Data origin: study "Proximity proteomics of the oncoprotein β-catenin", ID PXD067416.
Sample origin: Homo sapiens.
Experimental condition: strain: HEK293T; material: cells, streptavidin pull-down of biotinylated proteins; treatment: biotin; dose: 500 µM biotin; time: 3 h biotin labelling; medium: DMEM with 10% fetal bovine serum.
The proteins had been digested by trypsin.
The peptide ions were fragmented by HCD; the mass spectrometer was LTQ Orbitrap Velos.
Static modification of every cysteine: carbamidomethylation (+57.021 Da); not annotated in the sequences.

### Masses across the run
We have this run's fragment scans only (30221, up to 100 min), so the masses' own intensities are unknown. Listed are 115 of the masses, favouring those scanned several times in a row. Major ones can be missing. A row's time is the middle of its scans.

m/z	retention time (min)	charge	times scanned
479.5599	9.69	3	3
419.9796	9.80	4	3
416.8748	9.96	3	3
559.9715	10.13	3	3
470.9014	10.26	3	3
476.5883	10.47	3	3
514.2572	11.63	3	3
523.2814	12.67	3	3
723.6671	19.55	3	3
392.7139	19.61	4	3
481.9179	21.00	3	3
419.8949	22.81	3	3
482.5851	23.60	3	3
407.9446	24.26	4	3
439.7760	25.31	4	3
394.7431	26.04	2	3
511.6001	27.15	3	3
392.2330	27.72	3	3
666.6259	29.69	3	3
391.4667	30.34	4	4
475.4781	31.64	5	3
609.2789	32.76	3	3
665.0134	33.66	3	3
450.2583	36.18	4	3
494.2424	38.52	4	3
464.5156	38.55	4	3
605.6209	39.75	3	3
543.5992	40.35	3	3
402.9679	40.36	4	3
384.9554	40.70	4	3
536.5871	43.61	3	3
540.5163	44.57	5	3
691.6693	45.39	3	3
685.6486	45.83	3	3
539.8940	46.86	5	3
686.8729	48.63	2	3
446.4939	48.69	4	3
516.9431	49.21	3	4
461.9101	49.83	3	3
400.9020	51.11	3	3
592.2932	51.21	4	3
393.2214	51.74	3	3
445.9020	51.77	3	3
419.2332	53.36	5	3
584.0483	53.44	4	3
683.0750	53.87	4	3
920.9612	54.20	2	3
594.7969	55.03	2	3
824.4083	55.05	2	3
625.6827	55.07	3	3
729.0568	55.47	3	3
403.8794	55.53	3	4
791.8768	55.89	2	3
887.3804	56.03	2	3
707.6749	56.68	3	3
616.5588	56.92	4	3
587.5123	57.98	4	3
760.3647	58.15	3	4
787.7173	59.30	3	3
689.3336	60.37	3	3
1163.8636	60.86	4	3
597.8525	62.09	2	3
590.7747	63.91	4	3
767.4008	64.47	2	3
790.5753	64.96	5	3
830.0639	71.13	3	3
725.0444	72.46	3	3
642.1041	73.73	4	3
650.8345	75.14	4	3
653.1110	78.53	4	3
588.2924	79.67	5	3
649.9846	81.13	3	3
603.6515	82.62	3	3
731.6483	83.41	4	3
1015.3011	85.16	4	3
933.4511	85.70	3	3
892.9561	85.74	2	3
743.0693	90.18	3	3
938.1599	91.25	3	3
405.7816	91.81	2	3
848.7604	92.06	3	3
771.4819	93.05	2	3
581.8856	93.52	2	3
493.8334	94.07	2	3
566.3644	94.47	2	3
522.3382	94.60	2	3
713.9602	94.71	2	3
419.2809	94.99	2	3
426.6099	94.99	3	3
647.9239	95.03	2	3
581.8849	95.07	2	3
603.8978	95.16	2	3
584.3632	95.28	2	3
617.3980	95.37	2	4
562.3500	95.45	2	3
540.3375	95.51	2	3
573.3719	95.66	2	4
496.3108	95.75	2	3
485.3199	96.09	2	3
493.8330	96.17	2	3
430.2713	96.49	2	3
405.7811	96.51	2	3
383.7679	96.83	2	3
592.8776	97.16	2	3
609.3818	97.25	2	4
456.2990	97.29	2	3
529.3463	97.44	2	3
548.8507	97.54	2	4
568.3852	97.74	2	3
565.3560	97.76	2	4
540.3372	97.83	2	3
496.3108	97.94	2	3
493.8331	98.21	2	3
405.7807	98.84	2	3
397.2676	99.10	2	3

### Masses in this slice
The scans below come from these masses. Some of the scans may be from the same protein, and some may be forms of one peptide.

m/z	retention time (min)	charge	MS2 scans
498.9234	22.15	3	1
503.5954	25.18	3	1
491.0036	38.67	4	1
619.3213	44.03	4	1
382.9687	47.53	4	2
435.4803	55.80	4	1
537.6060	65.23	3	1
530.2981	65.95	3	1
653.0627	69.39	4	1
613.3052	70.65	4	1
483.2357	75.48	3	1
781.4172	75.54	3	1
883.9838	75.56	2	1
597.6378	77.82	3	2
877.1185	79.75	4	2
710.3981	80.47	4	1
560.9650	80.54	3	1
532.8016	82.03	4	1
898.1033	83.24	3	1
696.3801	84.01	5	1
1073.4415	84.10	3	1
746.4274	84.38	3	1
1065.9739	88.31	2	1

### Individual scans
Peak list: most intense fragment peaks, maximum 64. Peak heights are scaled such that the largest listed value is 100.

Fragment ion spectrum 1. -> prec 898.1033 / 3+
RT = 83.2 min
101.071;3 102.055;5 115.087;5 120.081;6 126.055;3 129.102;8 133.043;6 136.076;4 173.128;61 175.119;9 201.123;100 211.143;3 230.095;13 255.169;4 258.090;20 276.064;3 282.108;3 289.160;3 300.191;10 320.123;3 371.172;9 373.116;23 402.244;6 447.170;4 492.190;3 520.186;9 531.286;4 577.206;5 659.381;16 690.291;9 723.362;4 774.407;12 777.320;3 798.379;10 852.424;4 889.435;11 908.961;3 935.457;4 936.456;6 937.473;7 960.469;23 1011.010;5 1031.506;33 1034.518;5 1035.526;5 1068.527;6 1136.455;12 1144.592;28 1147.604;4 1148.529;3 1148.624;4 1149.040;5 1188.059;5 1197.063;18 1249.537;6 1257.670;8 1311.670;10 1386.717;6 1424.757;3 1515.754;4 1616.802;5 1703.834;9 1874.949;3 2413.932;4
Possible identities:
#1 TVVPCDFGLSTEEILAADDKELNR 0.90
Peaks accounted for: 175.119 y1, 289.160 y2, 402.244 y3, 531.286 y4, 659.381 y5, 774.407 y6, 889.435 y7, 960.469 y8, 1031.506 y9, 1144.592 y10, 1257.670 y11, 1386.717 y12, 1515.754 y13, 1616.802 y14, 1703.834 y15, 852.424 y15++, 908.961 y16++, 937.473 y17++, 1011.010 y18++, 1068.527 y19++, 1148.529 y20++, 1197.063 y21++, 798.379 y21+++, 201.123 b2, 300.191 b3, 1188.059 y21-H2O++, 173.128 a2, 230.095 internal-PC-CO, 258.090 internal-PC, 276.064 internal-CD, 320.123 internal-DFG, 373.116 internal-PCD, 447.170 internal-STEE, 520.186 internal-PCDF, 577.206 internal-PCDFG, 690.291 internal-PCDFGL, 102.055 imm E, 120.081 imm F, 133.043 imm C(cam), 1149.040 y20++ M+1

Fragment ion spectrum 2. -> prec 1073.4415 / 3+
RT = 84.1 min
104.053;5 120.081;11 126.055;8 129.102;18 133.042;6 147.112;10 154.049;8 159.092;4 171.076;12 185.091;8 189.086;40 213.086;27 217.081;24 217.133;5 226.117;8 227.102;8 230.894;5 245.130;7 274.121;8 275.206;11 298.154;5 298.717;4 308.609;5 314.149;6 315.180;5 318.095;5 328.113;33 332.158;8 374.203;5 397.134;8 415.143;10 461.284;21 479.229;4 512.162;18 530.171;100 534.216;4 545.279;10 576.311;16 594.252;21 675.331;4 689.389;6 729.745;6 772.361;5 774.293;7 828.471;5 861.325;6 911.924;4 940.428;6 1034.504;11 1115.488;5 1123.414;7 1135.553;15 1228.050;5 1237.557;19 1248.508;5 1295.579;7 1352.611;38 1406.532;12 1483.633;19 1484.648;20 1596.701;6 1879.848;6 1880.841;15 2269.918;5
Possible identities:
#1 SEPDDSDPFSFDGPEIMGCTGCQIDWKK 0.90
Peaks accounted for: 147.112 y1, 275.206 y2, 461.284 y3, 576.311 y4, 689.389 y5, 1034.504 y8, 1135.553 y9, 1295.579 y10, 1352.611 y11, 1483.633 y12, 911.924 y15++, 1879.848 y16, 940.428 y16++, 217.081 b2, 129.102 y1-H2O, 1228.050 y21-H2O++, 189.086 a2, 314.149 internal-PFS-H2O, 328.113 internal-PDD, 332.158 internal-PFS, 415.143 internal-PDDS, 479.229 internal-PFSF, 530.171 internal-PDDSD, 594.252 internal-PFSFD, 104.053 imm M, 120.081 imm F, 133.042 imm C(cam), 159.092 imm W, 1484.648 y12 M+1

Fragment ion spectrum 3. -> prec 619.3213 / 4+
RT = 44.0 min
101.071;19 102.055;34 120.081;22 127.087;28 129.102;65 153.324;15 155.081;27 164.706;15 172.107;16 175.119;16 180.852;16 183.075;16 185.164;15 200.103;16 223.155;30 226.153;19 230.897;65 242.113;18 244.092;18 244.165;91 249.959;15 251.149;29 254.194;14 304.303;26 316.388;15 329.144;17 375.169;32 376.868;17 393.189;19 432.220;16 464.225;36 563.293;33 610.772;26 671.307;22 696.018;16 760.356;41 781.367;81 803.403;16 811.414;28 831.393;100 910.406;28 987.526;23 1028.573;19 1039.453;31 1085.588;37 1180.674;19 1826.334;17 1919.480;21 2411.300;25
Possible identities:
#1 KASGSGGGSAALGPSGFGPSGGSGTKLPK 0.60
Peaks accounted for: 244.165 y2, 1028.573 y11, 1085.588 y12, 760.356 b10, 831.393 b11, 129.102 y1-H2O, 226.153 y2-H2O, 671.307 b9-H2O, 464.225 b12-NH3++, 803.403 a11, 242.113 internal-GPS, 120.081 imm F

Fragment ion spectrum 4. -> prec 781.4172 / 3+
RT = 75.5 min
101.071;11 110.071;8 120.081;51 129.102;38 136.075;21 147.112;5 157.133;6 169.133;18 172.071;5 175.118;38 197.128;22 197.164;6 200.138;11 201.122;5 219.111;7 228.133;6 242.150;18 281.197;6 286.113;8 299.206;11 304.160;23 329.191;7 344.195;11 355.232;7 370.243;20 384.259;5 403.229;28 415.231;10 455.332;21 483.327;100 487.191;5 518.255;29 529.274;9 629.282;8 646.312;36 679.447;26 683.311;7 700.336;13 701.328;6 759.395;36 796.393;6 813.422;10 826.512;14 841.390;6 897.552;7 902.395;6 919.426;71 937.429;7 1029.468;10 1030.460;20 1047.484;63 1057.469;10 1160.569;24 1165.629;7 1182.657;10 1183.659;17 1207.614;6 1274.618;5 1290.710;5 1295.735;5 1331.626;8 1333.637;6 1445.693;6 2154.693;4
Possible identities:
#1 KAVAIPVFANGNIQCLQDVER 0.99
Peaks accounted for: 175.118 y1, 304.160 y2, 403.229 y3, 518.255 y4, 646.312 y5, 759.395 y6, 919.426 y7, 1047.484 y8, 1160.569 y9, 1274.618 y10, 1331.626 y11, 200.138 b2, 299.206 b3, 370.243 b4, 483.327 b5, 679.447 b7, 826.512 b8, 897.552 b9, 1182.657 b12, 1295.735 b13, 629.282 y5-NH3, 902.395 y7-NH3, 1029.468 y8-H2O, 1030.460 y8-NH3, 281.197 b3-H2O, 1165.629 b12-NH3, 455.332 a5, 169.133 internal-PV-CO, 172.071 internal-NG, 197.128 internal-PV, 219.111 internal-FA, 228.133 internal-NI, 242.150 internal-IQ, 286.113 internal-NGN, 344.195 internal-PVF, 355.232 internal-AVAI, 415.231 internal-PVFA, 529.274 internal-PVFAN, 101.071 imm Q, 120.081 imm F

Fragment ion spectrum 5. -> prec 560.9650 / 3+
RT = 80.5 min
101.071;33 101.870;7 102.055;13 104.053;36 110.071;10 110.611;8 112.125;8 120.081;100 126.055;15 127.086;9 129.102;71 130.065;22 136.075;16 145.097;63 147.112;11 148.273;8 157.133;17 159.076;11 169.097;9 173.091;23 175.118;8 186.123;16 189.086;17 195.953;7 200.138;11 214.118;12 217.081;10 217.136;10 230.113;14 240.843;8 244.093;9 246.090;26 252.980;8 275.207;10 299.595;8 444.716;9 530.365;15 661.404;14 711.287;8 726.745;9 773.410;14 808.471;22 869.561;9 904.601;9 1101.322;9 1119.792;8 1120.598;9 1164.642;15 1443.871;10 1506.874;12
Possible identities:
#1 TAMNVNEIFMAIAKK 0.99
Peaks accounted for: 147.112 y1, 275.207 y2, 530.365 y5, 661.404 y6, 808.471 y7, 1164.642 y10, 173.091 b2, 129.102 y1-H2O, 145.097 a2, 102.055 imm E, 104.053 imm M, 120.081 imm F

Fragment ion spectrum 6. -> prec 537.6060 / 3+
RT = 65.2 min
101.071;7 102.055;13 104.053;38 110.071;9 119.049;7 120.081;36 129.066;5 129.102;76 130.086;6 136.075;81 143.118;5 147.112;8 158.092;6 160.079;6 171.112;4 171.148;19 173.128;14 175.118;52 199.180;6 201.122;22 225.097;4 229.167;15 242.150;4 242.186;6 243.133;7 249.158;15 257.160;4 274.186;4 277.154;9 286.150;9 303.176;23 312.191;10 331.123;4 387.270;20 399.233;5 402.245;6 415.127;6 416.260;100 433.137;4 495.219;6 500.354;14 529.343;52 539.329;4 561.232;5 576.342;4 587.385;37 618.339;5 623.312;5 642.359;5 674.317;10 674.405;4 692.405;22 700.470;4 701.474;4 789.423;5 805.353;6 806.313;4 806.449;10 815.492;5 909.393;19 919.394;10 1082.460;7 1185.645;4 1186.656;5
Possible identities:
#1 IKEGMDMNYIIQR 0.98
Peaks accounted for: 175.118 y1, 303.176 y2, 416.260 y3, 529.343 y4, 692.405 y5, 806.449 y6, 242.186 b2, 674.317 b6, 805.353 b7, 919.394 b8, 1082.460 b9, 158.092 y1-NH3, 286.150 y2-NH3, 399.233 y3-NH3, 789.423 y6-NH3, 242.150 internal-IQ, 249.158 internal-YI-CO, 277.154 internal-YI, 433.137 internal-EGMD, 101.071 imm Q, 102.055 imm E, 104.053 imm M, 136.075 imm Y

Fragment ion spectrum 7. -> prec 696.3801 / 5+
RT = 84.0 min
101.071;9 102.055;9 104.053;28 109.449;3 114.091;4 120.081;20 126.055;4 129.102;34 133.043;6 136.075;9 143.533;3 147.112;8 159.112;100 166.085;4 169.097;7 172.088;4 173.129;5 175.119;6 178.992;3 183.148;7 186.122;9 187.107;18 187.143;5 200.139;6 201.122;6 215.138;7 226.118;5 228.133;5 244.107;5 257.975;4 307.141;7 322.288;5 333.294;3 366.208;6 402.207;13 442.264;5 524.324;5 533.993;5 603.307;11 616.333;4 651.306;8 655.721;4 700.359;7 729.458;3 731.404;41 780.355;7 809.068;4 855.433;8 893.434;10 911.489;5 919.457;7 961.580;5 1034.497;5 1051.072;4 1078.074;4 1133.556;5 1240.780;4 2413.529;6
Possible identities: no confident match

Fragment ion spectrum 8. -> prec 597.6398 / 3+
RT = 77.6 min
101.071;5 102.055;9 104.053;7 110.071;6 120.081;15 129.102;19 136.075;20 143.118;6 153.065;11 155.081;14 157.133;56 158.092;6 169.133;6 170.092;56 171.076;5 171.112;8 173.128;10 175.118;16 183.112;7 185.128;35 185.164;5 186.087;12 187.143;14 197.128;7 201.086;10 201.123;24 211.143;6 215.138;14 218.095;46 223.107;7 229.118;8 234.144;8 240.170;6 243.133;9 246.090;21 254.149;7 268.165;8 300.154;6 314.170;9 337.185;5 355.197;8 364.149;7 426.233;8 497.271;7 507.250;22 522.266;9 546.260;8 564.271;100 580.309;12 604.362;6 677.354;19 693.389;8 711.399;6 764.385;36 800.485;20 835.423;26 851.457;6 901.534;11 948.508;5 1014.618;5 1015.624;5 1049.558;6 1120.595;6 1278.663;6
Possible identities:
#1 NMPGLSAATLASLGGTSSR 0.99
Peaks accounted for: 175.118 y1, 507.250 y5, 564.271 y6, 677.354 y7, 764.385 y8, 835.423 y9, 948.508 y10, 1049.558 y11, 1120.595 y12, 1278.663 y14, 246.090 b2, 158.092 y1-NH3, 546.260 y6-H2O, 218.095 a2, 268.165 internal-PGL, 355.197 internal-PGLS, 426.233 internal-PGLSA, 497.271 internal-PGLSAA, 104.053 imm M
Probable second peptide in the scan: ALEVAEYLTPVLKESK (3+), giving 185.128 b2, 234.144 y2, 314.170 b3, 604.362 y5, 800.485 y7, 901.534 y8, 1014.618 y9

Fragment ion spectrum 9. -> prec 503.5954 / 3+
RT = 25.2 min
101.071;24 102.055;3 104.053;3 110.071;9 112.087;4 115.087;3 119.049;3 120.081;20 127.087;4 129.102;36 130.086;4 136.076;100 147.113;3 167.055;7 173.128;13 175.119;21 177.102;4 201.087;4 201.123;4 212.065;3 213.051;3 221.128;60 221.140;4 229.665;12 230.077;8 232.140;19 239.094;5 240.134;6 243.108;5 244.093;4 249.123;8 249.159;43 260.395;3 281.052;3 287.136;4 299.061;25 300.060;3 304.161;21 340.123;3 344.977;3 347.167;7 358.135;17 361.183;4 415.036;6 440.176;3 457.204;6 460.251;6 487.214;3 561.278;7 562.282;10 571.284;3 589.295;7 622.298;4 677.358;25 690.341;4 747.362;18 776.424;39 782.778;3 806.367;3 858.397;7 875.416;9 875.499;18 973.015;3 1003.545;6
Possible identities:
#1 YIDNQVVSTKGER 0.99
Peaks accounted for: 175.119 y1, 304.161 y2, 361.183 y3, 677.358 y6, 776.424 y7, 875.499 y8, 1003.545 y9, 287.136 y2-NH3, 249.159 a2, 358.135 internal-DNQ, 457.204 internal-DNQV, 101.071 imm Q, 102.055 imm E, 112.087 imm R-NH3, 136.076 imm Y

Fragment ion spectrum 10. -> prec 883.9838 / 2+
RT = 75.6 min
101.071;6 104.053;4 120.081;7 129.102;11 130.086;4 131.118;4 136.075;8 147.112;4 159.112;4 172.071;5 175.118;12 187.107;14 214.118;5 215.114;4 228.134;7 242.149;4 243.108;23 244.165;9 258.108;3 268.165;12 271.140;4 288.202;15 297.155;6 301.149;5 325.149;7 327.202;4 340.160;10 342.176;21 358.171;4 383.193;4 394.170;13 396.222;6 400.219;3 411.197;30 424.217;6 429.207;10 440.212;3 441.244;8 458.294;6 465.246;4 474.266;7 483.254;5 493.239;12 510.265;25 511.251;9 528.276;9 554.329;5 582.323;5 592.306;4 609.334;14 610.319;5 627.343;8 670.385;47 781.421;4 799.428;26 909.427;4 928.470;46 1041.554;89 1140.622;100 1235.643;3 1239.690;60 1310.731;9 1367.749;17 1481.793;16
Possible identities:
#1 VSVNGAVVLEEPVGELR 0.99
Peaks accounted for: 175.118 y1, 288.202 y2, 474.266 y4, 670.385 y6, 799.428 y7, 928.470 y8, 1041.554 y9, 1140.622 y10, 1239.690 y11, 1310.731 y12, 1367.749 y13, 1481.793 y14, 187.107 b2, 400.219 b4, 528.276 b6, 627.343 b7, 781.421 y7-H2O, 268.165 b3-H2O, 383.193 b4-NH3, 440.212 b5-NH3, 510.265 b6-H2O, 511.251 b6-NH3, 609.334 b7-H2O, 610.319 b7-NH3, 159.112 a2, 172.071 internal-NG, 214.118 internal-VN, 228.134 internal-GAV, 243.108 internal-NGA, 271.140 internal-VNG, 301.149 internal-SVN, 327.202 internal-GAVV, 342.176 internal-VNGA, 358.171 internal-SVNG

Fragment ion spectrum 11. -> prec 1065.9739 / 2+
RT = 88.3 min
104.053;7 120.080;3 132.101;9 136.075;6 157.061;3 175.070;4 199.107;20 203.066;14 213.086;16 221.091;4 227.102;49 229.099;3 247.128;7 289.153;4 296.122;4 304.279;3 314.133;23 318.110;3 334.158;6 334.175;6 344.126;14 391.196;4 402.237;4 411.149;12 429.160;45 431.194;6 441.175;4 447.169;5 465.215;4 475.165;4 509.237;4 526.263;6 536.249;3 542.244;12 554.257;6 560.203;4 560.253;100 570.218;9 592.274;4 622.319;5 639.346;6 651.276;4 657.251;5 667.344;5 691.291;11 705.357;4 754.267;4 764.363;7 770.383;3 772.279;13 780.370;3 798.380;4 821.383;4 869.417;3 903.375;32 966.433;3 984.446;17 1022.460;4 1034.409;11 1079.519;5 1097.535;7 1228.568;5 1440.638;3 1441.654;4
Possible identities:
#1 YGIGYLMADIMPDMPESDL 0.99
Peaks accounted for: 132.101 y1, 247.128 y2, 334.158 y3, 560.253 y5, 691.291 y6, 903.375 y8, 1034.409 y9, 221.091 b2, 334.175 b3, 391.196 b4, 554.257 b5, 667.344 b6, 798.380 b7, 869.417 b8, 984.446 b9, 1097.535 b10, 1228.568 b11, 1440.638 b13, 542.244 y5-H2O, 536.249 b5-H2O, 780.370 b7-H2O, 966.433 b9-H2O, 1079.519 b10-H2O, 526.263 a5, 639.346 a6, 770.383 a7, 175.070 internal-SD-CO, 199.107 internal-PE-CO, 203.066 internal-SD, 213.086 internal-PD, 227.102 internal-PE, 229.099 internal-MP, 296.122 internal-PES-H2O, 314.133 internal-PES, 318.110 internal-MAD, 344.126 internal-MPD, 429.160 internal-PESD, 431.194 internal-LMAD, 441.175 internal-PDMP, 465.215 internal-GYLM, 475.165 internal-MPDM, 570.218 internal-PDMPE, 657.251 internal-PDMPES, 104.053 imm M, 136.075 imm Y, 1441.654 b13 M+1

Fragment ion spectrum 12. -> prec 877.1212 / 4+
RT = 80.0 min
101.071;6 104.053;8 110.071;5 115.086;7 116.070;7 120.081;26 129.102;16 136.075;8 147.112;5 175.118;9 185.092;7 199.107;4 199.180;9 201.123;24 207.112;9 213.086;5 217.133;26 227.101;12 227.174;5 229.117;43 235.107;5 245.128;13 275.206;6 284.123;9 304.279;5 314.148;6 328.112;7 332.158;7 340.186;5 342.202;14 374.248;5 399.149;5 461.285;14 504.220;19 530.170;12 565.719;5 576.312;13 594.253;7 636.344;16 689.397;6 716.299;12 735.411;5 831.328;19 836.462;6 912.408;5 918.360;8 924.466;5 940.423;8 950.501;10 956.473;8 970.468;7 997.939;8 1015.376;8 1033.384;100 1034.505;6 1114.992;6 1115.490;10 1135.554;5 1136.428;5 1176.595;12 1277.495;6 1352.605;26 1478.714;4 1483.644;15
Against scan 2, this peptide measures about 287.15 Da heavier. The peaks in common include that scan's y3, y4, y5, y8, y9, y11, y12 and y16++.
Possible identities:
#1 MRSEPDDSDPFSFDGPEIMGCTGCQIDWKK 0.99
Peaks accounted for: 147.112 y1, 275.206 y2, 461.285 y3, 576.312 y4, 689.397 y5, 1034.505 y8, 1135.554 y9, 1352.605 y11, 1483.644 y12, 940.423 y16++, 997.939 y17++, 1114.992 y19++, 504.220 b4, 716.299 b6, 831.328 b7, 918.360 b8, 1033.384 b9, 565.719 b10++, 1277.495 b11, 129.102 y1-H2O, 1015.376 b9-H2O, 185.092 internal-PD-CO, 199.107 internal-EP-CO, 201.123 internal-ID-CO, 207.112 internal-FS-CO, 213.086 internal-PD, 217.133 internal-PF-CO, 227.101 internal-EP, 229.117 internal-ID, 235.107 internal-FS, 245.128 internal-PF, 284.123 internal-GPE, 314.148 internal-PFS-H2O, 328.112 internal-PDD, 332.158 internal-PFS, 340.186 internal-PEI, 399.149 internal-DGPE, 530.170 internal-PDDSD, 594.253 internal-PFSFD, 101.071 imm Q, 104.053 imm M, 120.081 imm F, 1115.490 y19++ M+1

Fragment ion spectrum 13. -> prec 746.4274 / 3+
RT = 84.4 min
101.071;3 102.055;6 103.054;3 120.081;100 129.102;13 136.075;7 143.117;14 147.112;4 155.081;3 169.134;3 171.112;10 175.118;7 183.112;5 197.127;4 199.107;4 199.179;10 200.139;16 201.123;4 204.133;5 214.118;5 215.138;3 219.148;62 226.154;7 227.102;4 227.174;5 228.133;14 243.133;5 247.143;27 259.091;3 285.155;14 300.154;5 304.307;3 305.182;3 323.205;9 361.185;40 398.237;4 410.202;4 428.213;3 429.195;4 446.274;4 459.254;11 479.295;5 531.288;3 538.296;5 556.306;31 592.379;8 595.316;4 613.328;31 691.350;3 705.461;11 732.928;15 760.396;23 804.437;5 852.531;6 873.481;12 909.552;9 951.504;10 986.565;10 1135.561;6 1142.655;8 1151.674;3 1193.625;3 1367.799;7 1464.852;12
Possible identities:
#1 FVNLGIEPPKGVLLFGPPGTGK 0.99
Peaks accounted for: 147.112 y1, 204.133 y2, 305.182 y3, 459.254 y5, 556.306 y6, 613.328 y7, 760.396 y8, 873.481 y9, 986.565 y10, 1142.655 y12, 1367.799 y14, 1464.852 y15, 732.928 y15++, 247.143 b2, 361.185 b3, 531.288 b5, 129.102 y1-H2O, 538.296 y6-H2O, 595.316 y7-H2O, 219.148 a2, 143.117 internal-LG-CO, 155.081 internal-GP, 171.112 internal-LG, 199.107 internal-EP-CO, 199.179 internal-LL-CO, 200.139 internal-NL-CO, 214.118 internal-VN, 215.138 internal-IE-CO, 226.154 internal-PK, 227.102 internal-EP, 227.174 internal-LL, 228.133 internal-NL, 243.133 internal-IE, 285.155 internal-NLG, 300.154 internal-GIE, 323.205 internal-PPK, 398.237 internal-NLGI, 410.202 internal-PPGTG, 479.295 internal-PPKGV, 592.379 internal-PPKGVL, 102.055 imm E, 120.081 imm F

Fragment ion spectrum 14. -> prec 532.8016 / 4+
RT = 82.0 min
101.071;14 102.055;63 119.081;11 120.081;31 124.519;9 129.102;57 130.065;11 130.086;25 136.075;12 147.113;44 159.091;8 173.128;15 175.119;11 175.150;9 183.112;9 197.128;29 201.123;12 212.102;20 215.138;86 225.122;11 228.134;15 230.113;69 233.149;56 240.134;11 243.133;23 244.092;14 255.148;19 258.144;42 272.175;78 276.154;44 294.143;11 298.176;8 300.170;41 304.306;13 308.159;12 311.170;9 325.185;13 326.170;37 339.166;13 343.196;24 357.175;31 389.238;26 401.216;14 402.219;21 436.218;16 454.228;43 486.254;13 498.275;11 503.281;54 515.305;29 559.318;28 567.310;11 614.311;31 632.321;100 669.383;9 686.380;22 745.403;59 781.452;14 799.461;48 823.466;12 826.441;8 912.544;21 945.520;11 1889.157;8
Possible identities:
#1 ELTQIKQKVDSLLENLEK 0.90
Peaks accounted for: 147.113 y1, 276.154 y2, 389.238 y3, 503.281 y4, 632.321 y5, 745.403 y6, 945.520 y8, 243.133 b2, 129.102 y1-H2O, 130.086 y1-NH3, 258.144 y2-H2O, 486.254 y4-NH3, 614.311 y5-H2O, 225.122 b2-H2O, 326.170 b3-H2O, 454.228 b4-H2O, 567.310 b5-H2O, 823.466 b7-H2O, 102.055 a1, 215.138 a2, 173.128 internal-SL-CO, 183.112 internal-SL-H2O, 201.123 internal-SL, 212.102 internal-TQ-H2O, 228.134 internal-NL, 230.113 internal-TQ, 244.092 internal-EN, 325.185 internal-LTQ-H2O, 339.166 internal-LEN-H2O, 343.196 internal-LTQ, 357.175 internal-LEN, 101.071 imm Q

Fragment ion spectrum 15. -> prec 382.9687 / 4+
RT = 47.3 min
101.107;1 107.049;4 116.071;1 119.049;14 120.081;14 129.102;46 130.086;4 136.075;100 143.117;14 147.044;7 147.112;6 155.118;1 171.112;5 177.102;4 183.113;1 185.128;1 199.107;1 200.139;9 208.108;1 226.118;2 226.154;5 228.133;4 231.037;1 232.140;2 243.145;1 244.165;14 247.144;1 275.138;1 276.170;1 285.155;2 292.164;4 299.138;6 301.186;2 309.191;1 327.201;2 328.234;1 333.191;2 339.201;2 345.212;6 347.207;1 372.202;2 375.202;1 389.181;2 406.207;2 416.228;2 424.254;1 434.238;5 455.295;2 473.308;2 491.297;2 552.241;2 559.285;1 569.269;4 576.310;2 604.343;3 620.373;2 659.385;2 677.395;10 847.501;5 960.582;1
Possible identities:
#1 YYKNIGLGFKTPK 0.98
Peaks accounted for: 147.112 y1, 244.165 y2, 345.212 y3, 473.308 y4, 620.373 y5, 677.395 y6, 339.201 y6++, 847.501 y8, 424.254 y8++, 960.582 y9, 569.269 b4, 129.102 y1-H2O, 130.086 y1-NH3, 226.154 y2-H2O, 327.201 y3-H2O, 455.295 y4-H2O, 659.385 y6-H2O, 552.241 b4-NH3, 299.138 a2, 143.117 internal-IG-CO, 171.112 internal-IG, 199.107 internal-TP, 200.139 internal-NI-CO, 228.133 internal-NI, 243.145 internal-KN, 276.170 internal-FK, 285.155 internal-NIG, 292.164 internal-YK, 333.191 internal-GFK, 375.202 internal-GLGF, 406.207 internal-YKN, 434.238 internal-GFKT, 101.107 imm K, 120.081 imm F, 136.075 imm Y

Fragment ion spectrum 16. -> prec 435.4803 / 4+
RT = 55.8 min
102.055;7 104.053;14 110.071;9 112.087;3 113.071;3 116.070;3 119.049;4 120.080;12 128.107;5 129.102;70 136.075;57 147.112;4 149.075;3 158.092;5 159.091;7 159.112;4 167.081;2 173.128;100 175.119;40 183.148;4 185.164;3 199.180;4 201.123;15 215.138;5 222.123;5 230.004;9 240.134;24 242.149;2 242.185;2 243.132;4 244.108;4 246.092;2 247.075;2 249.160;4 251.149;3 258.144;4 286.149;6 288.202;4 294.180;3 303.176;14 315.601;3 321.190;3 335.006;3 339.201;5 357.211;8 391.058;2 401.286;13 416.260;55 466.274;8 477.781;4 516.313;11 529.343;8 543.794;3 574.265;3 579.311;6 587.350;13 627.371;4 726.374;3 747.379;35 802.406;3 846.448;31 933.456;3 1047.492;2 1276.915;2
Compared with scan 6, this peptide measures about 128.10 Da heavier. Recurring here: scan 6's y1, y2, y3 and y4. Shifted by that mass: scan 6's b6 to 802.406 (b7 here), b7 to 933.456 (b8 here), b8 to 1047.492 (b9 here).
Possible identities:
#1 KIKEGMDMNYIIQR 0.99
Peaks accounted for: 175.119 y1, 303.176 y2, 416.260 y3, 529.343 y4, 242.185 b2, 802.406 b7, 933.456 b8, 1047.492 b9, 158.092 y1-NH3, 286.149 y2-NH3, 102.055 imm E, 104.053 imm M, 112.087 imm R-NH3, 136.075 imm Y
Probable second peptide in the scan: SLEKVCADLIR (3+), giving 201.123 b2, 288.202 y2, 401.286 y3, 516.313 y4, 587.350 y5, 747.379 y6, 846.448 y7

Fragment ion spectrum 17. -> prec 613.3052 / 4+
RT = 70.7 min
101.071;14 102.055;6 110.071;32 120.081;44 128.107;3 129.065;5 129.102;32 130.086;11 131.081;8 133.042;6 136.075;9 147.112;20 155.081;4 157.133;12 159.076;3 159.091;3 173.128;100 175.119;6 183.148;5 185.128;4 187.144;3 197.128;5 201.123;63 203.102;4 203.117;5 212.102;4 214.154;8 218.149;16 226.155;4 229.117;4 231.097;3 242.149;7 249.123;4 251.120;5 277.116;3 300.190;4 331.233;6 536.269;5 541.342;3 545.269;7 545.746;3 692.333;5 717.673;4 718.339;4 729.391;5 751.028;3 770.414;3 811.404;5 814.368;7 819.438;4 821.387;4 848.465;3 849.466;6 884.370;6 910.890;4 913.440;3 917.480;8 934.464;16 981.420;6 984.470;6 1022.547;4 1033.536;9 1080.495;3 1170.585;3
Possible identities:
#1 SLVPFREYQCHVDSCLQLAK 0.90
Peaks accounted for: 147.112 y1, 218.149 y2, 331.233 y3, 819.438 y7, 934.464 y8, 1033.536 y9, 1170.585 y10, 717.673 y17+++, 201.123 b2, 300.190 b3, 129.102 y1-H2O, 130.086 y1-NH3, 173.128 a2, 157.133 internal-LA-CO, 185.128 internal-LA, 197.128 internal-VP, 214.154 internal-LQ-CO, 242.149 internal-LQ, 821.387 internal-PFREYQ, 101.071 imm Q, 102.055 imm E, 110.071 imm H, 120.081 imm F, 133.042 imm C(cam), 136.075 imm Y

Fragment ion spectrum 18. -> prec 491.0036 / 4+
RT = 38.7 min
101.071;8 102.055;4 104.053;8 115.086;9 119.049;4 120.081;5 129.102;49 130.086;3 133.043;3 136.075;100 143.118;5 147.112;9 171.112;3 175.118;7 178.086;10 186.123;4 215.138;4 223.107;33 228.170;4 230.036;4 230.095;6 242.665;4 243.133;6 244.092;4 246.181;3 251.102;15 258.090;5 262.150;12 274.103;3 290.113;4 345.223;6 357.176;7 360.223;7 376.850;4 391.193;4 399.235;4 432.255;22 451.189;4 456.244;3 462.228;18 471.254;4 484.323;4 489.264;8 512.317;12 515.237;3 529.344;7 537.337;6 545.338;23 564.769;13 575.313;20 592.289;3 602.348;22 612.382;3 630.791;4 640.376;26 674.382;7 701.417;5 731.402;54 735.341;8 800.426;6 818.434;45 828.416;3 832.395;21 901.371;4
Possible identities:
#1 VKAFDRHCNMVLENVK picked at isotope +1 0.90
Peaks accounted for: 147.112 y1, 246.181 y2, 360.223 y3, 489.264 y4, 602.348 y5, 701.417 y6, 228.170 b2, 564.769 b9++, 376.850 b9+++, 129.102 y1-H2O, 130.086 y1-NH3, 471.254 y4-H2O, 102.055 imm E, 104.053 imm M, 120.081 imm F, 133.043 imm C(cam)

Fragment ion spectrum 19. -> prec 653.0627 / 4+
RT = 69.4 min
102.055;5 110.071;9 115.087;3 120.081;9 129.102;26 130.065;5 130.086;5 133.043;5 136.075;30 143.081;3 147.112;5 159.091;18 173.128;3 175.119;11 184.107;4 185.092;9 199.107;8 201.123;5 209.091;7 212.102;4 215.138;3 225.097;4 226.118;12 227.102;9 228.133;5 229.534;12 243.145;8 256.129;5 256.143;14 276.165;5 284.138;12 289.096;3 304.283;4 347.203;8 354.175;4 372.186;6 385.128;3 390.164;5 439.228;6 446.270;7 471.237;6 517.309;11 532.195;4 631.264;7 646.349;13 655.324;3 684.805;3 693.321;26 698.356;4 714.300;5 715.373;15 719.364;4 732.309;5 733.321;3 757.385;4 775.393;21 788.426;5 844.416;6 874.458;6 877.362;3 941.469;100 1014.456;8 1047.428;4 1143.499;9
Possible identities:
#1 NKEGSGDGGRAELNPWPEYIYTR 0.90
Peaks accounted for: 175.119 y1, 276.165 y2, 439.228 y3, 715.373 y5, 844.416 y6, 941.469 y7, 471.237 y7++, 243.145 b2, 372.186 b3, 693.321 b14++, 226.118 b2-NH3, 354.175 b3-H2O, 684.805 b14-NH3++, 184.107 internal-NP-CO, 199.107 internal-PE-CO, 209.091 internal-PE-H2O, 212.102 internal-NP, 227.102 internal-PE, 228.133 internal-LN, 256.143 internal-PW-CO, 284.138 internal-PW, 390.164 internal-PEY, 102.055 imm E, 136.075 imm Y, 159.091 imm W

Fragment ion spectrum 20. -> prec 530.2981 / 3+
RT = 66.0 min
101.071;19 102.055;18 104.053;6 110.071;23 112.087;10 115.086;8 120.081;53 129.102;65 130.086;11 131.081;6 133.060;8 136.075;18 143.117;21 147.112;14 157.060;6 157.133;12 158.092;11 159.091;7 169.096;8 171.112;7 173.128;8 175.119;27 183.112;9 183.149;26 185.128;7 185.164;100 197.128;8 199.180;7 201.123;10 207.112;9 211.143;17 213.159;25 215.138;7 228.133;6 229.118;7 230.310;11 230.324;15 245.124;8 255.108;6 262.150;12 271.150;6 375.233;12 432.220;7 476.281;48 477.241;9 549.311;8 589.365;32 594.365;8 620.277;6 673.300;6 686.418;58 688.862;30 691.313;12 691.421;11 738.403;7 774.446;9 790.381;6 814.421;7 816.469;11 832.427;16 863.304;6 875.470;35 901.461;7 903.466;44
Possible identities:
#1 LVGGRDFSAPLTISR 0.99
Peaks accounted for: 175.119 y1, 262.150 y2, 375.233 y3, 476.281 y4, 589.365 y5, 686.418 y6, 688.862 y13++, 738.403 y14++, 213.159 b2, 832.427 b8, 903.466 b9, 158.092 y1-NH3, 245.124 y2-NH3, 814.421 b8-H2O, 185.164 a2, 875.470 a9, 169.096 internal-AP, 173.128 internal-IS-CO, 183.112 internal-IS-H2O, 183.149 internal-PL-CO, 197.128 internal-LT-H2O, 201.123 internal-IS, 211.143 internal-PL, 215.138 internal-LT, 271.150 internal-GGR, 112.087 imm R-NH3, 120.081 imm F

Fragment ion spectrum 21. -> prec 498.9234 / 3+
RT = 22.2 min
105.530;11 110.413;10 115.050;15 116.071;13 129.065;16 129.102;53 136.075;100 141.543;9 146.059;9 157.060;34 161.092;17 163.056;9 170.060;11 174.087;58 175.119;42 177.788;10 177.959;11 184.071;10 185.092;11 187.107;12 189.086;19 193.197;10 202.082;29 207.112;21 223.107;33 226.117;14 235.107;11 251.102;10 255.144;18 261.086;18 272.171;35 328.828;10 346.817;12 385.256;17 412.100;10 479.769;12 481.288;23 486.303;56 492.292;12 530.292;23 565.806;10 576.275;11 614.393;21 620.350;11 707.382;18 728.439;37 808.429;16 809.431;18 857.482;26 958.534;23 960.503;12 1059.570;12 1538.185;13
Possible identities:
#1 NSYATTENKTLPR 0.99
Peaks accounted for: 175.119 y1, 272.171 y2, 385.256 y3, 486.303 y4, 614.393 y5, 728.439 y6, 857.482 y7, 958.534 y8, 479.769 y8++, 1059.570 y9, 530.292 y9++, 565.806 y10++, 202.082 b2, 255.144 y2-NH3, 184.071 b2-H2O, 174.087 a2, 207.112 internal-YA-CO, 223.107 internal-SY-CO, 235.107 internal-YA, 251.102 internal-SY, 136.075 imm Y

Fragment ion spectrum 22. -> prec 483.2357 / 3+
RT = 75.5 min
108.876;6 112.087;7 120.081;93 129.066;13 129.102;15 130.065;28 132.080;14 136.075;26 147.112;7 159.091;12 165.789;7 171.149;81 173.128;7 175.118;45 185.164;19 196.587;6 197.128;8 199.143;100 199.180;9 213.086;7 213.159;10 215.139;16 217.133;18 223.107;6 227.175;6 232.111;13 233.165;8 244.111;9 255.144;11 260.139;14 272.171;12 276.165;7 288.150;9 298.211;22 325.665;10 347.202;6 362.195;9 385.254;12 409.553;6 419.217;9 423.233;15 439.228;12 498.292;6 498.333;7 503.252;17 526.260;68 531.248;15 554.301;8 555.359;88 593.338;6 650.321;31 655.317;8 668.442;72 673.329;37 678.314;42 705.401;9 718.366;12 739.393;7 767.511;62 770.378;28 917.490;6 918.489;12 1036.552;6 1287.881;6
Possible identities:
#1 MRGWFPFSYTR 0.99
Peaks accounted for: 175.118 y1, 276.165 y2, 439.228 y3, 526.260 y4, 673.329 y5, 770.378 y6, 288.150 b2, 531.248 b4, 678.314 b5, 655.317 y5-H2O, 650.321 y10-NH3++, 503.252 a4, 112.087 imm R-NH3, 120.081 imm F, 136.075 imm Y, 159.091 imm W
Probable second peptide in the scan: VVVLGLLPR (2+), giving 199.143 b2, 272.171 y2, 298.211 b3, 385.254 y3, 555.359 y5, 668.442 y6, 767.511 y7

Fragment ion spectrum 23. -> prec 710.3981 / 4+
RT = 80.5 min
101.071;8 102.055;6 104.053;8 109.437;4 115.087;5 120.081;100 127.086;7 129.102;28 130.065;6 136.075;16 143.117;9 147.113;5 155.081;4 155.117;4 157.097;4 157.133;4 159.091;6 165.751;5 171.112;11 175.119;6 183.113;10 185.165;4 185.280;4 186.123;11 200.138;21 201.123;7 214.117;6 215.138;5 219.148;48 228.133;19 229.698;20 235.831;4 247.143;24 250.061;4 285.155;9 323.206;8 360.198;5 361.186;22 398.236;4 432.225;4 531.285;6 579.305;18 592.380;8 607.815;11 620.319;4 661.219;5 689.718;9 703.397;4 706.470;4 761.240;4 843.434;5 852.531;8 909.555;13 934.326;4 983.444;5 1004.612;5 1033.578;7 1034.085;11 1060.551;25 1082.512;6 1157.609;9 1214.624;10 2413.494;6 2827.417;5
Compared with scan 13, this peptide measures about 601.30 Da heavier. The peaks in common include scan 13's b2, b3 and b5. Moved by the same mass, divided by the ion's charge: that scan's y5 to 1060.551 (y10 here), y6 to 1157.609 (y11 here), y7 to 1214.624 (y12 here), y15++ to 1033.578 (y20++ here).
Possible identities:
#1 FVNLGIEPPKGVLLFGPPGTGKTLCAR 0.90
Peaks accounted for: 175.119 y1, 620.319 y5, 1060.551 y10, 1157.609 y11, 579.305 y11++, 1214.624 y12, 607.815 y12++, 1033.578 y20++, 247.143 b2, 361.186 b3, 531.285 b5, 219.148 a2, 127.086 internal-GP-CO, 129.102 internal-GV-CO, 143.117 internal-LG-CO, 155.081 internal-GP, 157.097 internal-GV, 171.112 internal-LG, 186.123 internal-KG, 200.138 internal-NL-CO, 214.117 internal-VN, 215.138 internal-TL, 228.133 internal-NL, 285.155 internal-NLG, 323.206 internal-PPK, 398.236 internal-NLGI, 592.380 internal-PPKGVL, 102.055 imm E, 120.081 imm F, 1034.085 y20++ M+1

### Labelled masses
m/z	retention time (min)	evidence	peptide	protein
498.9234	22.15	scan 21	NSYATTENKTLPR	BAIAP2
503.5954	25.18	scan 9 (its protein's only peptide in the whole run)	YIDNQVVSTKGER	CUEDC2 (rests on one peptide)
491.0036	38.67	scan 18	VKAFDRHCNMVLENVK picked at isotope +1	-
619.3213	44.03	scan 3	KASGSGGGSAALGPSGFGPSGGSGTKLPK (uncertain)	BRD2, if the peptide is right
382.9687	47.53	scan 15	YYKNIGLGFKTPK	RPS11
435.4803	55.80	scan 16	KIKEGMDMNYIIQR	SAP30BP
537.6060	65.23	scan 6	IKEGMDMNYIIQR	SAP30BP
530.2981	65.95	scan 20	LVGGRDFSAPLTISR	PDLIM4
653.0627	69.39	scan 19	NKEGSGDGGRAELNPWPEYIYTR	TARS1
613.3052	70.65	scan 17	SLVPFREYQCHVDSCLQLAK	UIMC1
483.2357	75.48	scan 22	MRGWFPFSYTR	BAIAP2
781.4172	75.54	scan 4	KAVAIPVFANGNIQCLQDVER	DUS1L
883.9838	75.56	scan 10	VSVNGAVVLEEPVGELR	PFAS
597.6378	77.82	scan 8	NMPGLSAATLASLGGTSSR	LRRFIP1
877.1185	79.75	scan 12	MRSEPDDSDPFSFDGPEIMGCTGCQIDWKK	NAP1L1
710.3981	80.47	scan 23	FVNLGIEPPKGVLLFGPPGTGKTLCAR	PSMC2
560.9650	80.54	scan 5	TAMNVNEIFMAIAKK	RAB5C
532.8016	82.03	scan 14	ELTQIKQKVDSLLENLEK	HNRNPC (or a close relative)
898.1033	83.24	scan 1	TVVPCDFGLSTEEILAADDKELNR	KRI1
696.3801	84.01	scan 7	no label	-
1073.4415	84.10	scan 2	SEPDDSDPFSFDGPEIMGCTGCQIDWKK	NAP1L1
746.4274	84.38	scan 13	FVNLGIEPPKGVLLFGPPGTGK	PSMC2
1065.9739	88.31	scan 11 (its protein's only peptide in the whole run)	YGIGYLMADIMPDMPESDL	SLC6A15 (rests on one peptide)

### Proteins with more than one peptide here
- Scans 2 and 12: 2 peptides of Nucleosome assembly protein 1-like 1 (NAP1L1, P55209). These scans cover residues 235-264 of its 391 residues.
- Scans 6 and 16: 2 peptides of SAP30-binding protein (SAP30BP, Q9UHR5). These scans cover residues 142-155 of its 308 residues.
- Scans 13 and 23: 2 peptides of 26S proteasome regulatory subunit 7 (PSMC2, P35998). These scans cover residues 201-227 of its 433 residues.
- Scans 21 and 22: 2 peptides of BAR/IMD domain-containing adapter protein 2 (BAIAP2, Q9UQB8). These scans cover residues 351-363 and 423-433 of its 552 residues.